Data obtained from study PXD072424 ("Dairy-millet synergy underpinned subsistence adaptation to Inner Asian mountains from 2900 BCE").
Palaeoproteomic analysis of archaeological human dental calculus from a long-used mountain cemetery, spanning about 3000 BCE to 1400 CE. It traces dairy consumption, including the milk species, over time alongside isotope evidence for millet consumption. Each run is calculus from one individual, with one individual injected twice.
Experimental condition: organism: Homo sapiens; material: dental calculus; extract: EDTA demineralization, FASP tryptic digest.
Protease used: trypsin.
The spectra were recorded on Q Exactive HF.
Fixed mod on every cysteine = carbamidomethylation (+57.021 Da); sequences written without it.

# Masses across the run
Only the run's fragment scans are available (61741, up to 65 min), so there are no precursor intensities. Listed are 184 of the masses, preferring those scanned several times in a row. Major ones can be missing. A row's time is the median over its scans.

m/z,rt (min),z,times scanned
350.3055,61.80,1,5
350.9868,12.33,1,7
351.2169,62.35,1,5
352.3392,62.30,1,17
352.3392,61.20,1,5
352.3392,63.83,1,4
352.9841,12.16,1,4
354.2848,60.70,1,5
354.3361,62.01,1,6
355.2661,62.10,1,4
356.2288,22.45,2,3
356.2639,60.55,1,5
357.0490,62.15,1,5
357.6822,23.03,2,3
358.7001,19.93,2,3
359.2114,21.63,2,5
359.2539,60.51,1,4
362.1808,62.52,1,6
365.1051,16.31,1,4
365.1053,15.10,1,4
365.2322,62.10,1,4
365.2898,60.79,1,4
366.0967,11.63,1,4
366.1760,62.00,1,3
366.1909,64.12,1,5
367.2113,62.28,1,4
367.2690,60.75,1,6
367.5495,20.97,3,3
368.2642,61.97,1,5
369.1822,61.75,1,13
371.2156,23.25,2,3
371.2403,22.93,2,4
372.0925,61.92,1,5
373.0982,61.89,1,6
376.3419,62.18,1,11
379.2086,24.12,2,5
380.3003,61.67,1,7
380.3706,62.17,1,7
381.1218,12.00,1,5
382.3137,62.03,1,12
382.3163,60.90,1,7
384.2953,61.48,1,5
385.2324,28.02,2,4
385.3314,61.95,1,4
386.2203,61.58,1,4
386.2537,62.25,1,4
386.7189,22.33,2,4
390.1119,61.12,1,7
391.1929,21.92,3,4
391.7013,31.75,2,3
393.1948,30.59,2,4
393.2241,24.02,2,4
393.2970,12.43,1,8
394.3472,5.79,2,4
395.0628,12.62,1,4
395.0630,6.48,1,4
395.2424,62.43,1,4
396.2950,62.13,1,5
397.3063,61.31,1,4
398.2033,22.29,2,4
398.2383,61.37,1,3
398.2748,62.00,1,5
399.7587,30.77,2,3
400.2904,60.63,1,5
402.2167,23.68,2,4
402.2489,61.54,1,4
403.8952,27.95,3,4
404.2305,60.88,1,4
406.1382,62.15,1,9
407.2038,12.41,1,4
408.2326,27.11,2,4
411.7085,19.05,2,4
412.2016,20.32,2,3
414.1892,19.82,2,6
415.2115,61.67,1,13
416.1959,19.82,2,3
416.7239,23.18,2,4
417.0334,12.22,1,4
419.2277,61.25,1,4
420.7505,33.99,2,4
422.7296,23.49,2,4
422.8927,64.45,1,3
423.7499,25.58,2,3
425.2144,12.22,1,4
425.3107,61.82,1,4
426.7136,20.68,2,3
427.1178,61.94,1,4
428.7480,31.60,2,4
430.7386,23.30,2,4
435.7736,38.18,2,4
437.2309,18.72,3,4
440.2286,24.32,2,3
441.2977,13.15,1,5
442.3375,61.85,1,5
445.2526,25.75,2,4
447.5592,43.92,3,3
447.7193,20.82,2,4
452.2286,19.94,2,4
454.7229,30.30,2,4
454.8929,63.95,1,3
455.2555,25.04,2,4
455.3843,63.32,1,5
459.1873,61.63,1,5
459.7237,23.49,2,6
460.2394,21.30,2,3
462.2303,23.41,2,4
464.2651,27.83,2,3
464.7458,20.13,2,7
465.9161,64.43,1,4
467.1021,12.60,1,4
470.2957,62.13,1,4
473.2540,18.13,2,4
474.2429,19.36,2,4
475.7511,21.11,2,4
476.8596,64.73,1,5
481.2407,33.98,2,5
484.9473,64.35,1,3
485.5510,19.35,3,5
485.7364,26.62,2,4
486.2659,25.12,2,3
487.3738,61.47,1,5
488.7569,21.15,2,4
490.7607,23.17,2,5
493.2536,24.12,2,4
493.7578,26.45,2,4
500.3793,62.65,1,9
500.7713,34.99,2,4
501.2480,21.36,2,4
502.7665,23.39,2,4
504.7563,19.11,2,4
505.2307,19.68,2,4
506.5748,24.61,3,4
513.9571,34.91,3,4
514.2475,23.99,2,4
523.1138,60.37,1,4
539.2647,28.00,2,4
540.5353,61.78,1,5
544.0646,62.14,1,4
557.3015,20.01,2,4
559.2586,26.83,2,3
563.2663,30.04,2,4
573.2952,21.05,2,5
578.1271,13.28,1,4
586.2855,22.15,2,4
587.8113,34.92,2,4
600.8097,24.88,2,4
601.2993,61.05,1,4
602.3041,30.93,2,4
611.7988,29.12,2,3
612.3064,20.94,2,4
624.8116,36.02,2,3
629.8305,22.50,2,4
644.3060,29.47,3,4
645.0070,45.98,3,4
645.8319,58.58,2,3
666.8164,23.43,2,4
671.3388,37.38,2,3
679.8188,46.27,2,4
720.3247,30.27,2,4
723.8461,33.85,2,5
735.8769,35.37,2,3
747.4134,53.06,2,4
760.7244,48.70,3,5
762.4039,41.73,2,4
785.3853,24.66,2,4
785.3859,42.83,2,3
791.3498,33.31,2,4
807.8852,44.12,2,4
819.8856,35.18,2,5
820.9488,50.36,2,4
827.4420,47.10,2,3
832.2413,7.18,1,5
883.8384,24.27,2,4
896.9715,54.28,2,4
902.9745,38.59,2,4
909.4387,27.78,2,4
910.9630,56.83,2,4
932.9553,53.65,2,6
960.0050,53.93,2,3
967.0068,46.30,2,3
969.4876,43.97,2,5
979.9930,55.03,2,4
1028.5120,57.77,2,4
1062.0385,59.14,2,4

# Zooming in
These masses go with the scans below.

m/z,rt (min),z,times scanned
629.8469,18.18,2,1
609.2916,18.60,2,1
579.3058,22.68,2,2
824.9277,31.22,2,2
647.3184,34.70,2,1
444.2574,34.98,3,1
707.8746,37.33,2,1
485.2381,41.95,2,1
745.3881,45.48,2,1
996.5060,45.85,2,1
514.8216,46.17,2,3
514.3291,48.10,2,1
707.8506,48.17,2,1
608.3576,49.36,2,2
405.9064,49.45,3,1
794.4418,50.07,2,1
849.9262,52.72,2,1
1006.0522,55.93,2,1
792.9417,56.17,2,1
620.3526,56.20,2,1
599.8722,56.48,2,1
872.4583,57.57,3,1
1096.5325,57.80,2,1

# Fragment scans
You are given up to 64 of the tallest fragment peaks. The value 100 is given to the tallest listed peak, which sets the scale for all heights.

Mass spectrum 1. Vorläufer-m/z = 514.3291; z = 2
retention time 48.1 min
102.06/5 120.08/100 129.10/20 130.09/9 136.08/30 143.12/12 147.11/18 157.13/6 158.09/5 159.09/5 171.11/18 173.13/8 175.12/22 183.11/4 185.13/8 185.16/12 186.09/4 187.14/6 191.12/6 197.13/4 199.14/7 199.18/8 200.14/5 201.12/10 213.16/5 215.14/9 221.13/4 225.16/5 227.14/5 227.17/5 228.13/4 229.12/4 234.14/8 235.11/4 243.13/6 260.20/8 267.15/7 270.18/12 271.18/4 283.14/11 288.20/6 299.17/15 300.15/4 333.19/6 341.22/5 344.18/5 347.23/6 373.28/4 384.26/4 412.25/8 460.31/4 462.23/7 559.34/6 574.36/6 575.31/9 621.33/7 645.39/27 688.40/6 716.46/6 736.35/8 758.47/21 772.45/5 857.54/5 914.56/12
Top hit: LGVIANLLSK, 0.99
Fragment ions:
ion	m/z
y1	147.11
y2	234.14
y3	347.23
y4	460.31
y5	574.36
y6	645.39
y7	758.47
y8	857.54
y9	914.56
b2	171.11
b3	270.18
y1-H2O	129.10
y1-NH3	130.09
a2	143.12
internal IAN	299.17
internal NLL	341.22
internal IANL	412.25

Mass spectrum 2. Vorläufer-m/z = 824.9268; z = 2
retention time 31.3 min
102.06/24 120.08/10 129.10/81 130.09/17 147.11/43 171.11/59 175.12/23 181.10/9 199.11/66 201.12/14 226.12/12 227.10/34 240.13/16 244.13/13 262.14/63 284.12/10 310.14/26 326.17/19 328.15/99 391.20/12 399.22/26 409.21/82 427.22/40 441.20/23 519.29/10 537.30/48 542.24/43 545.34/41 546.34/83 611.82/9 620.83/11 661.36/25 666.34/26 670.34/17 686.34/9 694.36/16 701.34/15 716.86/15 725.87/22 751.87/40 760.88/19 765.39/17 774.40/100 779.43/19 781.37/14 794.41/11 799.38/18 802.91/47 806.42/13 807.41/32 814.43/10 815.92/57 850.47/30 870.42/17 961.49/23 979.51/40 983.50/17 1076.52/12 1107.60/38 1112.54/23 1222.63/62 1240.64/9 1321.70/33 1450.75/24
Top hit: TPEVDKEALEKFDK, 0.99
Fragment ions:
ion	m/z
y1	147.11
y2	262.14
y3	409.21
y4	537.30
y5	666.34
y6	779.43
y7	850.47
y8	979.51
y9	1107.60
y10	1222.63
y10++	611.82
y11	1321.70
y11++	661.36
y12	1450.75
y12++	725.87
y13++	774.40
b2	199.11
b3	328.15
b4	427.22
b5	542.24
b6	670.34
b7	799.38
b8	870.42
b9	983.50
b10	1112.54
b11	1240.64
b11++	620.83
b12++	694.36
b13++	751.87
y1-H2O	129.10
y1-NH3	130.09
y2-H2O	244.13
y3-H2O	391.20
y4-H2O	519.29
y8-H2O	961.49
y12-H2O++	716.86
y13-H2O++	765.39
b2-H2O	181.10
b3-H2O	310.14
b7-H2O	781.37
a2	171.11
a4	399.22
precursor-H2O++	815.92
internal PE	227.10
internal PEV	326.17
internal PEVD	441.20
immonium E	102.06
immonium F	120.08

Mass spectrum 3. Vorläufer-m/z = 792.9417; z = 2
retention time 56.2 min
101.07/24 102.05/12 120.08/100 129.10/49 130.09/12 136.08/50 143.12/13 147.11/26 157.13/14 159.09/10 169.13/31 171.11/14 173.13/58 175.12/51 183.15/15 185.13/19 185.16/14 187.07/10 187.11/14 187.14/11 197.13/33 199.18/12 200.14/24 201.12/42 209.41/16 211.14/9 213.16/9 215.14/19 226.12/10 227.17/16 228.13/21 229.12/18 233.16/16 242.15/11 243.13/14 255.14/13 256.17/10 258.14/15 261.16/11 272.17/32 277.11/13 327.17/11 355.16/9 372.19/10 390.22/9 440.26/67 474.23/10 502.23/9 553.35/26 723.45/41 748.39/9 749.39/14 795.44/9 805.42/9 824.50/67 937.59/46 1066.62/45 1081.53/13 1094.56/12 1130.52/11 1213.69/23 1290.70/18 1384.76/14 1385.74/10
Top hit: SLGNFELTGLLPAPR, 0.99
Fragment ions:
ion	m/z
y1	175.12
y2	272.17
y4	440.26
y5	553.35
y7	723.45
y8	824.50
y9	937.59
y10	1066.62
y11	1213.69
y13	1384.76
b2	201.12
b3	258.14
b4	372.19
y2-NH3	255.14
b4-NH3	355.16
b5-NH3	502.23
a2	173.13
internal LG-CO	143.12
internal LG	171.11
internal LP-CO	183.15
internal LT-CO	187.14
internal LT-H2O	197.13
internal LL-CO	199.18
internal LP	211.14
internal LT	215.14
internal LL	227.17
internal EL	243.13
immonium E	102.05
immonium F	120.08

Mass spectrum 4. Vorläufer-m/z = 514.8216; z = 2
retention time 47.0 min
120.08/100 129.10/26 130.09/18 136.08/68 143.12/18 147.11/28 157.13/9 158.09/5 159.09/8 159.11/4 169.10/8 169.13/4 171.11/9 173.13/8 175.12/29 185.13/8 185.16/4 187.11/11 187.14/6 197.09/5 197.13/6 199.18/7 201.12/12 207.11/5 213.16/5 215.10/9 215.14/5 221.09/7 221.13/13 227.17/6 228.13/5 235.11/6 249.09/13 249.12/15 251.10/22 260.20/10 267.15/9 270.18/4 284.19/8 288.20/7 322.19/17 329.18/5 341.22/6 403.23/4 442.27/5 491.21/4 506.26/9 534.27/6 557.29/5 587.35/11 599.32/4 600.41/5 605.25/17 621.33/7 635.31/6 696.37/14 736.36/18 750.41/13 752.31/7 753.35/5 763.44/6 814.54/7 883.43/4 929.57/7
Top hit: VDTLNLILK, 0.90
Fragment ions:
ion	m/z
y1	147.11
y2	260.20
y5	600.41
y7	814.54
y8	929.57
b2	215.10
y1-H2O	129.10
y1-NH3	130.09
b2-H2O	197.09
a2	187.11

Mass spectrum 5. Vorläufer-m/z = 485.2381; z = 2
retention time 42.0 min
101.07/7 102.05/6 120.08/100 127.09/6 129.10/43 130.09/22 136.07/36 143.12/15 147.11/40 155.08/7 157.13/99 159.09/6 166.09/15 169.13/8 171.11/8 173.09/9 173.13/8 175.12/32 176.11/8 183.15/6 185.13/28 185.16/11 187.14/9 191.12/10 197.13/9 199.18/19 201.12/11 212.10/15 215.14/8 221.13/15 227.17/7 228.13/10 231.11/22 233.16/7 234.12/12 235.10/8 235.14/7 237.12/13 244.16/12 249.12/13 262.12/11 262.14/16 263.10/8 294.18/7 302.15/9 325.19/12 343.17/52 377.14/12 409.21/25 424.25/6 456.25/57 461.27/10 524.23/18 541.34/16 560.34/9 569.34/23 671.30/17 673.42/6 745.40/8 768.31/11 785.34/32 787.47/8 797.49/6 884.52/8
Top hit: ALNFDFDK, 0.95
Fragment ions:
ion	m/z
y1	147.11
y2	262.14
y3	409.21
y4	524.23
y5	671.30
y6	785.34
b2	185.13
y1-H2O	129.10
y1-NH3	130.09
y6-NH3	768.31
a2	157.13
internal NFD	377.14
immonium F	120.08

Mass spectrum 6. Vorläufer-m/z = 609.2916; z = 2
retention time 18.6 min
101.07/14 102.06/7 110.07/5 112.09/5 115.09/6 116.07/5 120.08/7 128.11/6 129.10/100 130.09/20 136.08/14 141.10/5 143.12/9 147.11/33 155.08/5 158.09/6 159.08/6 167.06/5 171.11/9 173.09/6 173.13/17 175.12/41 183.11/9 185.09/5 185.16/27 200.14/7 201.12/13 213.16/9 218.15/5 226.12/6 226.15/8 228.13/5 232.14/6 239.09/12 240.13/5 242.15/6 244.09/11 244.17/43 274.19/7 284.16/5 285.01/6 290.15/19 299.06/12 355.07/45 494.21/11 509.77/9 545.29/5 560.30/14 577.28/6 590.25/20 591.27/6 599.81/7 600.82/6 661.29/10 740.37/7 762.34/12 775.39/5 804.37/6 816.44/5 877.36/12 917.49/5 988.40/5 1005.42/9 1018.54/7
Top hit: LVQDTAGGADDR, 0.99
Fragment ions:
ion	m/z
y1	175.12
y2	290.15
y6	590.25
y7	661.29
y8	762.34
y9	877.36
y10	1005.42
b2	213.16
y1-NH3	158.09
y10-NH3	988.40
y10-H2O++	494.21
a2	185.16
internal GAD	244.09
immonium Q	101.07
immonium R-NH3	112.09

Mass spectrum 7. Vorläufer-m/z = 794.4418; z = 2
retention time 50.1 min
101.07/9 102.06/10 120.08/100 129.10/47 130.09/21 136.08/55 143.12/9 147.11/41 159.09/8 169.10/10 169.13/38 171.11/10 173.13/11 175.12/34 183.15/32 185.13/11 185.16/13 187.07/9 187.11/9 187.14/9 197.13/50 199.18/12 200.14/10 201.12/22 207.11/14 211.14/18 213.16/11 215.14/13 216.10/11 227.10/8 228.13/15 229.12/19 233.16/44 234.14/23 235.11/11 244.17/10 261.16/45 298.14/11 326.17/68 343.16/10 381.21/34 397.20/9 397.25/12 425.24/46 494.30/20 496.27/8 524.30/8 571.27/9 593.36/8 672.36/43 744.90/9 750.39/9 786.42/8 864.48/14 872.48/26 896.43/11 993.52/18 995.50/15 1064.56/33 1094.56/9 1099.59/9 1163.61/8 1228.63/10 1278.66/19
Top hit: VPLDVAEGDVVIFSK, 0.90
Fragment ions:
ion	m/z
y1	147.11
y2	234.14
y3	381.21
y4	494.30
y5	593.36
y8	864.48
y9	993.52
y10	1064.56
y12	1278.66
y14++	744.90
b2	197.13
b4	425.24
b5	524.30
b9	896.43
b10	995.50
y1-H2O	129.10
y1-NH3	130.09
a2	169.13
a4	397.25
internal VA-CO	143.12
internal VA	171.11
internal PL-CO	183.15
internal VI-CO	185.16
internal EG	187.07
internal LD-CO	201.12
internal FS-CO	207.11
internal PL	211.14
internal VI	213.16
internal LD	229.12
internal IF-CO	233.16
internal FS	235.11
internal IF	261.16
internal PLD	326.17
internal PLDVA	496.27
immonium E	102.06
immonium F	120.08

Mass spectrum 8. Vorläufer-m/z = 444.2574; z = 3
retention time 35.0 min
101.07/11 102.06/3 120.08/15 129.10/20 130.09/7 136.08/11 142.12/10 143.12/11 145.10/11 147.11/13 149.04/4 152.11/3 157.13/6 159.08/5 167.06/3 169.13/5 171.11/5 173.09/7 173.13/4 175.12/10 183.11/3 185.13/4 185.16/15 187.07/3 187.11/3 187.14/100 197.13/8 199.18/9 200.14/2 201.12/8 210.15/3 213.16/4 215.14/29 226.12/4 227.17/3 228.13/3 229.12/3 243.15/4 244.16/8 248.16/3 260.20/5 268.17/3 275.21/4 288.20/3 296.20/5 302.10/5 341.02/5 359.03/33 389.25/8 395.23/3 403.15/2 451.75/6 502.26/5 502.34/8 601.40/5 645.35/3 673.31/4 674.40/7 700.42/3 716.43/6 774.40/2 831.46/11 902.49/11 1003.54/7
Top hit: TLLTADDVLNKK, 0.99
Fragment ions:
ion	m/z
y1	147.11
y2	275.21
y3	389.25
y5	601.40
y6	716.43
y7	831.46
y8	902.49
y8++	451.75
y9	1003.54
b2	215.14
y1-H2O	129.10
y1-NH3	130.09
b2-H2O	197.13
a2	187.14
internal TA-CO	145.10
internal AD-CO	159.08
internal TA	173.09
internal VL-CO	185.16
internal AD	187.07
internal LL-CO	199.18
internal LN-CO	200.14
internal VL	213.16
internal LL	227.17
internal LN	228.13
internal NK	243.15
internal ADD	302.10
internal TADD	403.15

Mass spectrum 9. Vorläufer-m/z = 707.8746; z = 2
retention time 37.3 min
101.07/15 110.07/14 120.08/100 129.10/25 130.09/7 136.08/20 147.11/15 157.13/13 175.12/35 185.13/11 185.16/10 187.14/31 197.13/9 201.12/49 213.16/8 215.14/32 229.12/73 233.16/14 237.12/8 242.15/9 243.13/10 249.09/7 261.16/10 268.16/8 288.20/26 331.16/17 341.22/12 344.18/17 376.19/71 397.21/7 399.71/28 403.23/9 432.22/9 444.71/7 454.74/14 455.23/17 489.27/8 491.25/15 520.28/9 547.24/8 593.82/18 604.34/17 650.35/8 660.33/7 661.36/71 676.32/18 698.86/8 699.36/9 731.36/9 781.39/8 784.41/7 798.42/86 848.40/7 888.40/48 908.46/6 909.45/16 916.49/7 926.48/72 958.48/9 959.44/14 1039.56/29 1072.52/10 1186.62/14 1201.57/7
Top hit: DLFIQHGLTTNR, 0.99
Fragment ions:
ion	m/z
y1	175.12
y4	491.25
y5	604.34
y6	661.36
y7	798.42
y7++	399.71
y8	926.48
y9	1039.56
y9++	520.28
y10	1186.62
y10++	593.82
y11++	650.35
b2	229.12
b3	376.19
b4	489.27
y7-NH3	781.39
y8-H2O	908.46
y8-NH3	909.45
y8-H2O++	454.74
y8-NH3++	455.23
b7-H2O++	397.21
a2	201.12
precursor-H2O++	698.86
precursor-NH3++	699.36
internal LT-CO	187.14
internal LT-H2O	197.13
internal LT	215.14
internal LF-CO	233.16
internal IQ	242.15
internal LF	261.16
immonium Q	101.07
immonium H	110.07
immonium F	120.08

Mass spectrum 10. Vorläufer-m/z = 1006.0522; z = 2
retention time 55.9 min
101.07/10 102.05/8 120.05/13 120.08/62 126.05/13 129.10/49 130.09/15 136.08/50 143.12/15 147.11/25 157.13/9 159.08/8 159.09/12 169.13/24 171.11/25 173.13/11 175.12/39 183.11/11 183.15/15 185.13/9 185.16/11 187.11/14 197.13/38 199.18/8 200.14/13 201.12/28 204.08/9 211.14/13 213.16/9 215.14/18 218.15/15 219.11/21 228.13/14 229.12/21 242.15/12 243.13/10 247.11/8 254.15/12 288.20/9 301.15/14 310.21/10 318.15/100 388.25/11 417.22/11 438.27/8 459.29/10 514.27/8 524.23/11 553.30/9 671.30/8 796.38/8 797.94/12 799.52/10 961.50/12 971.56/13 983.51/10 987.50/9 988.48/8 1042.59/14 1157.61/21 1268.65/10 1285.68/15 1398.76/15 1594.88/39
Top hit: GLM(ox)VPVIQDAGDLNLAGLAK, 0.99
Fragment ions:
ion	m/z
y1	147.11
y2	218.15
y4	388.25
y5	459.29
y10	971.56
y11	1042.59
y12	1157.61
y13	1285.68
y14	1398.76
y16	1594.88
y16++	797.94
b2	171.11
b3	318.15
b4	417.22
b5	514.27
y1-H2O	129.10
y1-NH3	130.09
y2-H2O	200.14
y2-NH3	201.12
y13-NH3	1268.65
b3-CH4SO	254.15
a2	143.12
internal LAG	242.15
internal PVI	310.21
internal PVIQ	438.27
internal PVIQD	553.30
immonium Q	101.07

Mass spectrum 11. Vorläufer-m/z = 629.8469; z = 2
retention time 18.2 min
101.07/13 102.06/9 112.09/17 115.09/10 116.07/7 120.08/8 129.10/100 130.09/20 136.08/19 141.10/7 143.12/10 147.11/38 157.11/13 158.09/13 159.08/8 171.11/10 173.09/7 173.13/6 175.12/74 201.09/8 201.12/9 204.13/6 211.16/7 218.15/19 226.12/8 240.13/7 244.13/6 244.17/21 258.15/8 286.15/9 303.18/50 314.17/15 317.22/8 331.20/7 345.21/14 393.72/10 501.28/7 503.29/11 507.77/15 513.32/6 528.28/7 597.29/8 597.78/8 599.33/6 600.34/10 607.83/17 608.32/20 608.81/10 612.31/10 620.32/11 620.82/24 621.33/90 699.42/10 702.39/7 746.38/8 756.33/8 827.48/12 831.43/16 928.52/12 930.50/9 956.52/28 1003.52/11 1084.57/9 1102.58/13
Top hit: RVTGVSVQEQR, 0.99
Fragment ions:
ion	m/z
y1	175.12
y2	303.18
y6	746.38
y9	1003.52
y10	1102.58
b5	513.32
b7	699.42
b8	827.48
b9	956.52
b10	1084.57
y1-H2O	157.11
y1-NH3	158.09
y2-NH3	286.15
a9	928.52
precursor-NH3++	621.33
internal GVS-H2O	226.12
internal GVS	244.13
immonium Q	101.07
immonium E	102.06
immonium R-NH3	112.09

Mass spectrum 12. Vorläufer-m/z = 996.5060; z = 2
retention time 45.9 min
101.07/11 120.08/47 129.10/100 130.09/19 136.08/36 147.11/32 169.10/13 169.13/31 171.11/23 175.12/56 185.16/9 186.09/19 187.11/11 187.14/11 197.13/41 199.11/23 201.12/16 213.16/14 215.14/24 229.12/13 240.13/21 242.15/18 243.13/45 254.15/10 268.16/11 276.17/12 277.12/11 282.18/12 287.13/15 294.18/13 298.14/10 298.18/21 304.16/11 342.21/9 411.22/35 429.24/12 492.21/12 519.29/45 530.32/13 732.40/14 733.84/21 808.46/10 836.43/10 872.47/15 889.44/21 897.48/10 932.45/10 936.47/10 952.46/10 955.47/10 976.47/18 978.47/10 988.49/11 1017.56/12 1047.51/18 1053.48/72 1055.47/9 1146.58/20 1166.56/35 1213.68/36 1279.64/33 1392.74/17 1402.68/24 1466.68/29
Top hit: GQTGQQLLIGCYQQLER, 0.99
Fragment ions:
ion	m/z
y1	175.12
y2	304.16
y6	836.43
y8	1053.48
y9	1166.56
y10	1279.64
y11	1392.74
b2	186.09
b3	287.13
immonium Q	101.07
immonium Y	136.08

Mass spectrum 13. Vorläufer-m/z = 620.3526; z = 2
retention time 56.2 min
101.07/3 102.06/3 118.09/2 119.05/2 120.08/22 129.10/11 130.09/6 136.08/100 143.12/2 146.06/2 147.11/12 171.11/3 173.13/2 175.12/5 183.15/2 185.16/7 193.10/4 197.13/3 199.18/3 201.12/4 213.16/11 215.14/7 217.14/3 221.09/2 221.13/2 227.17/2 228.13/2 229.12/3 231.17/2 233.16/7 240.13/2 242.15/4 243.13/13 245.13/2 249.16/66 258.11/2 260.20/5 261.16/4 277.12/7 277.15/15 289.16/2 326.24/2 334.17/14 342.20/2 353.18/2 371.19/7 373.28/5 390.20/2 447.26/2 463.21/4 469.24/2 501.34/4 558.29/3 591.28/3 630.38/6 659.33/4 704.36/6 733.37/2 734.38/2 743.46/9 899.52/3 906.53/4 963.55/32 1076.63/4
Top hit: YLGYLEQLLK, 0.99
Fragment ions:
ion	m/z
y1	147.11
y2	260.20
y3	373.28
y4	501.34
y5	630.38
y6	743.46
y7	906.53
y8	963.55
y9	1076.63
b2	277.15
b3	334.17
y1-H2O	129.10
y1-NH3	130.09
a2	249.16
internal LG-CO	143.12
internal LG	171.11
internal GY-CO	193.10
internal LL-CO	199.18
internal LE-CO	215.14
internal GY	221.09
internal LL	227.17
internal QL	242.15
internal LE	243.13
internal EQ	258.11
internal LEQ-H2O	353.18
internal LEQ	371.19
internal LGYL	447.26
internal GYLE	463.21
immonium Q	101.07
immonium E	102.06
immonium Y	136.08

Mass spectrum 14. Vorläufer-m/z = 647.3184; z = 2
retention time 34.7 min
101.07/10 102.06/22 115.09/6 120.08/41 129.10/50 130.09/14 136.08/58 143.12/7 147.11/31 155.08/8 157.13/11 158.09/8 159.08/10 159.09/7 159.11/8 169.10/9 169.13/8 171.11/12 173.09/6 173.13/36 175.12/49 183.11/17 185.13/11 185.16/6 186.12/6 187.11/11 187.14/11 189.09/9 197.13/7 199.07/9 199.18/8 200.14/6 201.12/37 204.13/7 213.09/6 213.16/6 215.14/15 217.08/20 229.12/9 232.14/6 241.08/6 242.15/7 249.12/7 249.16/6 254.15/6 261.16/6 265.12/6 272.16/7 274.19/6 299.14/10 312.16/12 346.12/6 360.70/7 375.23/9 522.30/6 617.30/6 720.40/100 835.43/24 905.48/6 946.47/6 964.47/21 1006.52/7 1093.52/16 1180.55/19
Top hit: LSEEDPTFTVR, 0.99
Fragment ions:
ion	m/z
y1	175.12
y2	274.19
y3	375.23
y4	522.30
y6	720.40
y6++	360.70
y7	835.43
y8	964.47
y9	1093.52
y10	1180.55
b2	201.12
y1-NH3	158.09
y8-H2O	946.47
b2-H2O	183.11
b3-H2O	312.16
a2	173.13
internal SE-CO	189.09
internal SE-H2O	199.07
internal DP	213.09
internal SE	217.08
internal TF	249.12
internal SEE	346.12
immonium E	102.06
immonium F	120.08

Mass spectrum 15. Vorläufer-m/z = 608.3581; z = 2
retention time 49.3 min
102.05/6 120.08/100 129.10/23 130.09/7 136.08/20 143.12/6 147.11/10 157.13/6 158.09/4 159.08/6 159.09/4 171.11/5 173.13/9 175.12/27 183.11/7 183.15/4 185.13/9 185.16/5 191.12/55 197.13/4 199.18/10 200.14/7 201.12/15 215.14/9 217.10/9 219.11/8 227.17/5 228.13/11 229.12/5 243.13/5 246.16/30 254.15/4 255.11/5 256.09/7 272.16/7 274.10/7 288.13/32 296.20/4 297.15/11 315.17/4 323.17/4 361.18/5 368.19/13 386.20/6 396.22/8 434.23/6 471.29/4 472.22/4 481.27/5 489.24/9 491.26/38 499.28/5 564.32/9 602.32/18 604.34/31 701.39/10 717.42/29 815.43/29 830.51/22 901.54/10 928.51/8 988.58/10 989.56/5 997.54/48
Top hit: GGLSALLLGSATR, 0.99
Fragment ions:
ion	m/z
y1	175.12
y4	434.23
y5	491.26
y6	604.34
y7	717.42
y8	830.51
y9	901.54
y10	988.58
b3	228.13
b4	315.17
b5	386.20
b6	499.28
y1-NH3	158.09
b4-H2O	297.15
b5-H2O	368.19
b6-H2O	481.27
a3	200.14
a6	471.29
internal LSA-H2O	254.15
internal LSA	272.16

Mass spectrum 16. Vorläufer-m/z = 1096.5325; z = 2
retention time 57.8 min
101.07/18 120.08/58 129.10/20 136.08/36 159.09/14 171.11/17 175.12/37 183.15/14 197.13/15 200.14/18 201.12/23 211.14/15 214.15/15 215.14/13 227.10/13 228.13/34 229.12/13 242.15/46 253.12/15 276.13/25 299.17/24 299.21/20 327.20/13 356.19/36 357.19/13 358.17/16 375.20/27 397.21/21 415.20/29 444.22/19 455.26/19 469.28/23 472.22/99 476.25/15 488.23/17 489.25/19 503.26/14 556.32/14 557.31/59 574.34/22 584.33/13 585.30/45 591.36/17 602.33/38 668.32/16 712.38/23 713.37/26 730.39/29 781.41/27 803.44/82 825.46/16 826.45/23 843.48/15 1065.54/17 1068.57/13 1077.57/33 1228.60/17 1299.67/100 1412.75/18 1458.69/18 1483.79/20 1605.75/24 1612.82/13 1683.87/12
Top hit: VTTDAVFTEYFDPDVFVAR, 0.99
Fragment ions:
ion	m/z
y1	175.12
y5	591.36
y7	803.44
y9	1065.54
y10	1228.60
y12	1458.69
y13	1605.75
b2	201.12
b5	488.23
y5-NH3	574.34
immonium F	120.08
immonium Y	136.08

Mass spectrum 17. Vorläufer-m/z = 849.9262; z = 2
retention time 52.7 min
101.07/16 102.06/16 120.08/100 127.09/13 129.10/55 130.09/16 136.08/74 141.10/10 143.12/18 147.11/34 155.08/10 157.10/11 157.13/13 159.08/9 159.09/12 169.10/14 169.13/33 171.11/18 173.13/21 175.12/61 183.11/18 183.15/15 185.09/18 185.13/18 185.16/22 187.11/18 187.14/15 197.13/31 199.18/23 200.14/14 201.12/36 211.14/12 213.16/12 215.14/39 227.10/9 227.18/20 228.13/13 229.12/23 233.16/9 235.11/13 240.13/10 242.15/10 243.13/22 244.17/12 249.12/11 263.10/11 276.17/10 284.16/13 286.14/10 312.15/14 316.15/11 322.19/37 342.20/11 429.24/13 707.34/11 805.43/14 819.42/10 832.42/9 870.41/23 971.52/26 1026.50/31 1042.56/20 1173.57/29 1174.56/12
Top hit: ELSPVFGVYGNVDFR, 0.50; EISPVFGVYGNVDFR, 0.50
Mass alone cannot separate the I and L versions.
Fragment ions (best match):
ion	m/z
y1	175.12
y2	322.19
y6	707.34
y7	870.41
y9	1026.50
y10	1173.57
b2	243.13
b3-H2O	312.15
a1	102.06
a2	215.14
internal SPV	284.16
immonium F	120.08
immonium Y	136.08

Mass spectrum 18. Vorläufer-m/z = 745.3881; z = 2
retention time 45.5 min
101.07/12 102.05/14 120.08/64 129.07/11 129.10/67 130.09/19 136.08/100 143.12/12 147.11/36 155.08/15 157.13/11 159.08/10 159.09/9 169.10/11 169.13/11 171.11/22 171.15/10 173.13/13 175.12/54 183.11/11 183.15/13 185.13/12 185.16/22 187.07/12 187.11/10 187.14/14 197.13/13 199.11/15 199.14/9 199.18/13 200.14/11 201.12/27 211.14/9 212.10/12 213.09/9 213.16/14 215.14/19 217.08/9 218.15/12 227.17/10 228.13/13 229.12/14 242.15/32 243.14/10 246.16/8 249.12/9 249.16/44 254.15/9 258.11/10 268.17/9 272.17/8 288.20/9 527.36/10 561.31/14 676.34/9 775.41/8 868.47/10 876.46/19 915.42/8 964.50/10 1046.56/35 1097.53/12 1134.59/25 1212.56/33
Top hit: AGESVGLTVDAFAPR, 0.95
Fragment ions:
ion	m/z
y1	175.12
y2	272.17
y5	561.31
y6	676.34
y7	775.41
y8	876.46
y10	1046.56
b2	129.07
b3	258.11
a2	101.07
immonium E	102.05
immonium F	120.08

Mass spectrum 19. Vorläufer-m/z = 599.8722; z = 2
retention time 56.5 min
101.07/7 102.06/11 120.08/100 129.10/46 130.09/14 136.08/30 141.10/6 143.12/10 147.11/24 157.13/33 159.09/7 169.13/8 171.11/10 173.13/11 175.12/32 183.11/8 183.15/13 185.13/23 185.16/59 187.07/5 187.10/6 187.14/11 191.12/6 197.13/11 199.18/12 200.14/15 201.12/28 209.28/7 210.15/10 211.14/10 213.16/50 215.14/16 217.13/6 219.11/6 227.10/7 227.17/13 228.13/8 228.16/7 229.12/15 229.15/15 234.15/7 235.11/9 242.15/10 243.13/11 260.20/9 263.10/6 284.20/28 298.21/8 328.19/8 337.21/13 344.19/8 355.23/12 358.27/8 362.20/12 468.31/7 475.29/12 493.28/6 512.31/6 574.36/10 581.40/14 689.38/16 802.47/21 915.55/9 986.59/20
Top hit: VLAILDVLQSK, 0.99
Fragment ions:
ion	m/z
y1	147.11
y2	234.15
y3	362.20
y4	475.29
y5	574.36
y6	689.38
y7	802.47
y8	915.55
y9	986.59
b2	213.16
b3	284.20
y1-H2O	129.10
y1-NH3	130.09
y3-H2O	344.19
a2	185.16
internal LAI	298.21
internal LDV	328.19
immonium Q	101.07

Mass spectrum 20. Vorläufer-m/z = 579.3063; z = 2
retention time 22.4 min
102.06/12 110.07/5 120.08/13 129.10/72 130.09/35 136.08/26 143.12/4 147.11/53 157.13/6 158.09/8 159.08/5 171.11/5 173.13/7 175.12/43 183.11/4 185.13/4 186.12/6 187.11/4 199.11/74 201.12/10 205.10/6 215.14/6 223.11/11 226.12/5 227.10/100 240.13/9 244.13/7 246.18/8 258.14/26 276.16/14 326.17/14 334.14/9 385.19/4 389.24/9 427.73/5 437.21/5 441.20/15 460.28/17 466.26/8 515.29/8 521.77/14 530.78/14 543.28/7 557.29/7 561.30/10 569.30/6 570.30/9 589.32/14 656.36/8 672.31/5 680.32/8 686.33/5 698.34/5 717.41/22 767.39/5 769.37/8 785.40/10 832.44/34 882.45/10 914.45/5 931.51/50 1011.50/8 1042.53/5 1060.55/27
Top hit: PEVDKEALEK, 0.99
Fragment ions:
ion	m/z
y1	147.11
y2	276.16
y3	389.24
y4	460.28
y5	589.32
y6	717.41
y7	832.44
y8	931.51
y8++	466.26
y9	1060.55
y9++	530.78
b2	227.10
b3	326.17
b4	441.20
b5	569.30
b6	698.34
b7	769.37
b8	882.45
b9	1011.50
y1-H2O	129.10
y1-NH3	130.09
y2-H2O	258.14
y9-H2O++	521.77
b6-H2O	680.32
a2	199.11
precursor-H2O++	570.30
internal AL-CO	157.13
internal AL	185.13
internal DK	244.13
immonium E	102.06

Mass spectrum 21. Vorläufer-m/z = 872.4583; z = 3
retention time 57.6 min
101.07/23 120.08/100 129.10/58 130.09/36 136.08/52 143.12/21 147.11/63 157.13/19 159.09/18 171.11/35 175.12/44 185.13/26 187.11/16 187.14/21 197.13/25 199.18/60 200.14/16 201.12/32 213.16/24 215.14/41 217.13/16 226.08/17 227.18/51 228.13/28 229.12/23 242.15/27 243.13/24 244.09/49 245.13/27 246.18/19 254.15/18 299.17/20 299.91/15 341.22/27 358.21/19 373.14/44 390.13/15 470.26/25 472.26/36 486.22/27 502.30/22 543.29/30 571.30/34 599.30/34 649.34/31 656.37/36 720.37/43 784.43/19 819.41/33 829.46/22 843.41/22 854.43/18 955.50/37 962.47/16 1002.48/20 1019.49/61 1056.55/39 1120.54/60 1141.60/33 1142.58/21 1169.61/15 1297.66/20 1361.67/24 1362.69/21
Top hit: LLNEEPFINALGALTGNQAM(ox)QQVK, 0.99
Fragment ions:
ion	m/z
y1	147.11
y2	246.18
y4	502.30
y5	649.34
y6	720.37
y8	962.47
y9	1019.49
y10	1120.54
y13	1361.67
b2	227.18
b3	341.22
b4	470.26
b5	599.30
b7	843.41
b10	1141.60
y1-H2O	129.10
y1-NH3	130.09
y6-CH4SO	656.37
y7-CH4SO	784.43
y9-CH4SO	955.50
y9-NH3	1002.48
a2	199.18
internal ALG	242.15
internal INA	299.17
internal PFI	358.21
internal NEE	373.14
internal PFIN	472.26
internal LNEE	486.22
internal PFINA	543.29
immonium Q	101.07
immonium F	120.08

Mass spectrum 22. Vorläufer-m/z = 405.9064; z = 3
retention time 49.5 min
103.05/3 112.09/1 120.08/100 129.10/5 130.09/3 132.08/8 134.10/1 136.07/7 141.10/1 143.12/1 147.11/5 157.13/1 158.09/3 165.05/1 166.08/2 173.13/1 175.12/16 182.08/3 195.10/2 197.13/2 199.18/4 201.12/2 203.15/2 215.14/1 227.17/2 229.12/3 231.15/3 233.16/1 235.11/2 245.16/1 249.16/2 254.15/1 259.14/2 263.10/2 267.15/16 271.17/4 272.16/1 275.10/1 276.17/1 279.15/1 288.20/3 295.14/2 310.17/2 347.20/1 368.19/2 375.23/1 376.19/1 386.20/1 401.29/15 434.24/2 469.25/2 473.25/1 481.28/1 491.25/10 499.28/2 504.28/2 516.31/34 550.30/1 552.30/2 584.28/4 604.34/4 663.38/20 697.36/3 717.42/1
Same neutral mass as scan 15, in a different charge state and at about the same time. Recurring here: that scan's b5, b6, y1, y4, y5, y6 and y7.
Top hit: GGLSALLLGSATR, 0.90
Fragment ions:
ion	m/z
y1	175.12
y2	276.17
y3	347.20
y4	434.24
y5	491.25
y6	604.34
y7	717.42
b5	386.20
b6	499.28
y1-NH3	158.09
y2-NH3	259.14
y5-H2O	473.25
b5-H2O	368.19
b6-H2O	481.28
immonium R-NH3	112.09

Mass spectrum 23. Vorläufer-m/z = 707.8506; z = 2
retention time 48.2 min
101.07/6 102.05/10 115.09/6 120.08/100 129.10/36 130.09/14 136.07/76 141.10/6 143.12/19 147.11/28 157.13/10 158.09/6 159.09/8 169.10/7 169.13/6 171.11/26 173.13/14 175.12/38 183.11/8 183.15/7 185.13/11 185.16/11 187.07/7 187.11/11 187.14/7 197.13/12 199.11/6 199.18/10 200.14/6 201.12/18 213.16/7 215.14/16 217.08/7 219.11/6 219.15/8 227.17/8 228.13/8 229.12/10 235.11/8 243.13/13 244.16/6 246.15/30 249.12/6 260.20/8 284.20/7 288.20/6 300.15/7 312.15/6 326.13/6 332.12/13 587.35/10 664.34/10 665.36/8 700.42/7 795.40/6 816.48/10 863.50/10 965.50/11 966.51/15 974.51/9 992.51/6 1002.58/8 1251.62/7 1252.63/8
Top hit: YDGSEYLLLN(deam)AR, 0.95
Fragment ions:
ion	m/z
y1	175.12
y2	246.15
y5	587.35
y7	863.50
y11	1251.62
y1-NH3	158.09
internal LN(deam)A	300.15
immonium E	102.05
immonium Y	136.07
y11 iso1	1252.63

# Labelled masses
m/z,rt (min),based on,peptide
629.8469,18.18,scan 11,RVTGVSVQEQR
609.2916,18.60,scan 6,LVQDTAGGADDR
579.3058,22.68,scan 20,PEVDKEALEK
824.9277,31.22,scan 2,TPEVDKEALEKFDK
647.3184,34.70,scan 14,LSEEDPTFTVR
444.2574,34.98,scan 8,TLLTADDVLNKK
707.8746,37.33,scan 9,DLFIQHGLTTNR
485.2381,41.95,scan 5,ALNFDFDK
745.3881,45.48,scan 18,AGESVGLTVDAFAPR
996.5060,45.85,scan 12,GQTGQQLLIGCYQQLER
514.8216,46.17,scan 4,VDTLNLILK
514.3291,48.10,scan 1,LGVIANLLSK
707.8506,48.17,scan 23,YDGSEYLLLN(deam)AR
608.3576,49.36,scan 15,GGLSALLLGSATR
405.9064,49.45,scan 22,GGLSALLLGSATR
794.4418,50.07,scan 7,VPLDVAEGDVVIFSK
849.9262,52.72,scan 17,ELSPVFGVYGNVDFR (I or L uncertain)
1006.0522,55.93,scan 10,GLM(ox)VPVIQDAGDLNLAGLAK
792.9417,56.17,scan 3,SLGNFELTGLLPAPR
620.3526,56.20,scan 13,YLGYLEQLLK
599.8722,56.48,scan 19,VLAILDVLQSK
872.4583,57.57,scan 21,LLNEEPFINALGALTGNQAM(ox)QQVK
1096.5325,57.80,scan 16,VTTDAVFTEYFDPDVFVAR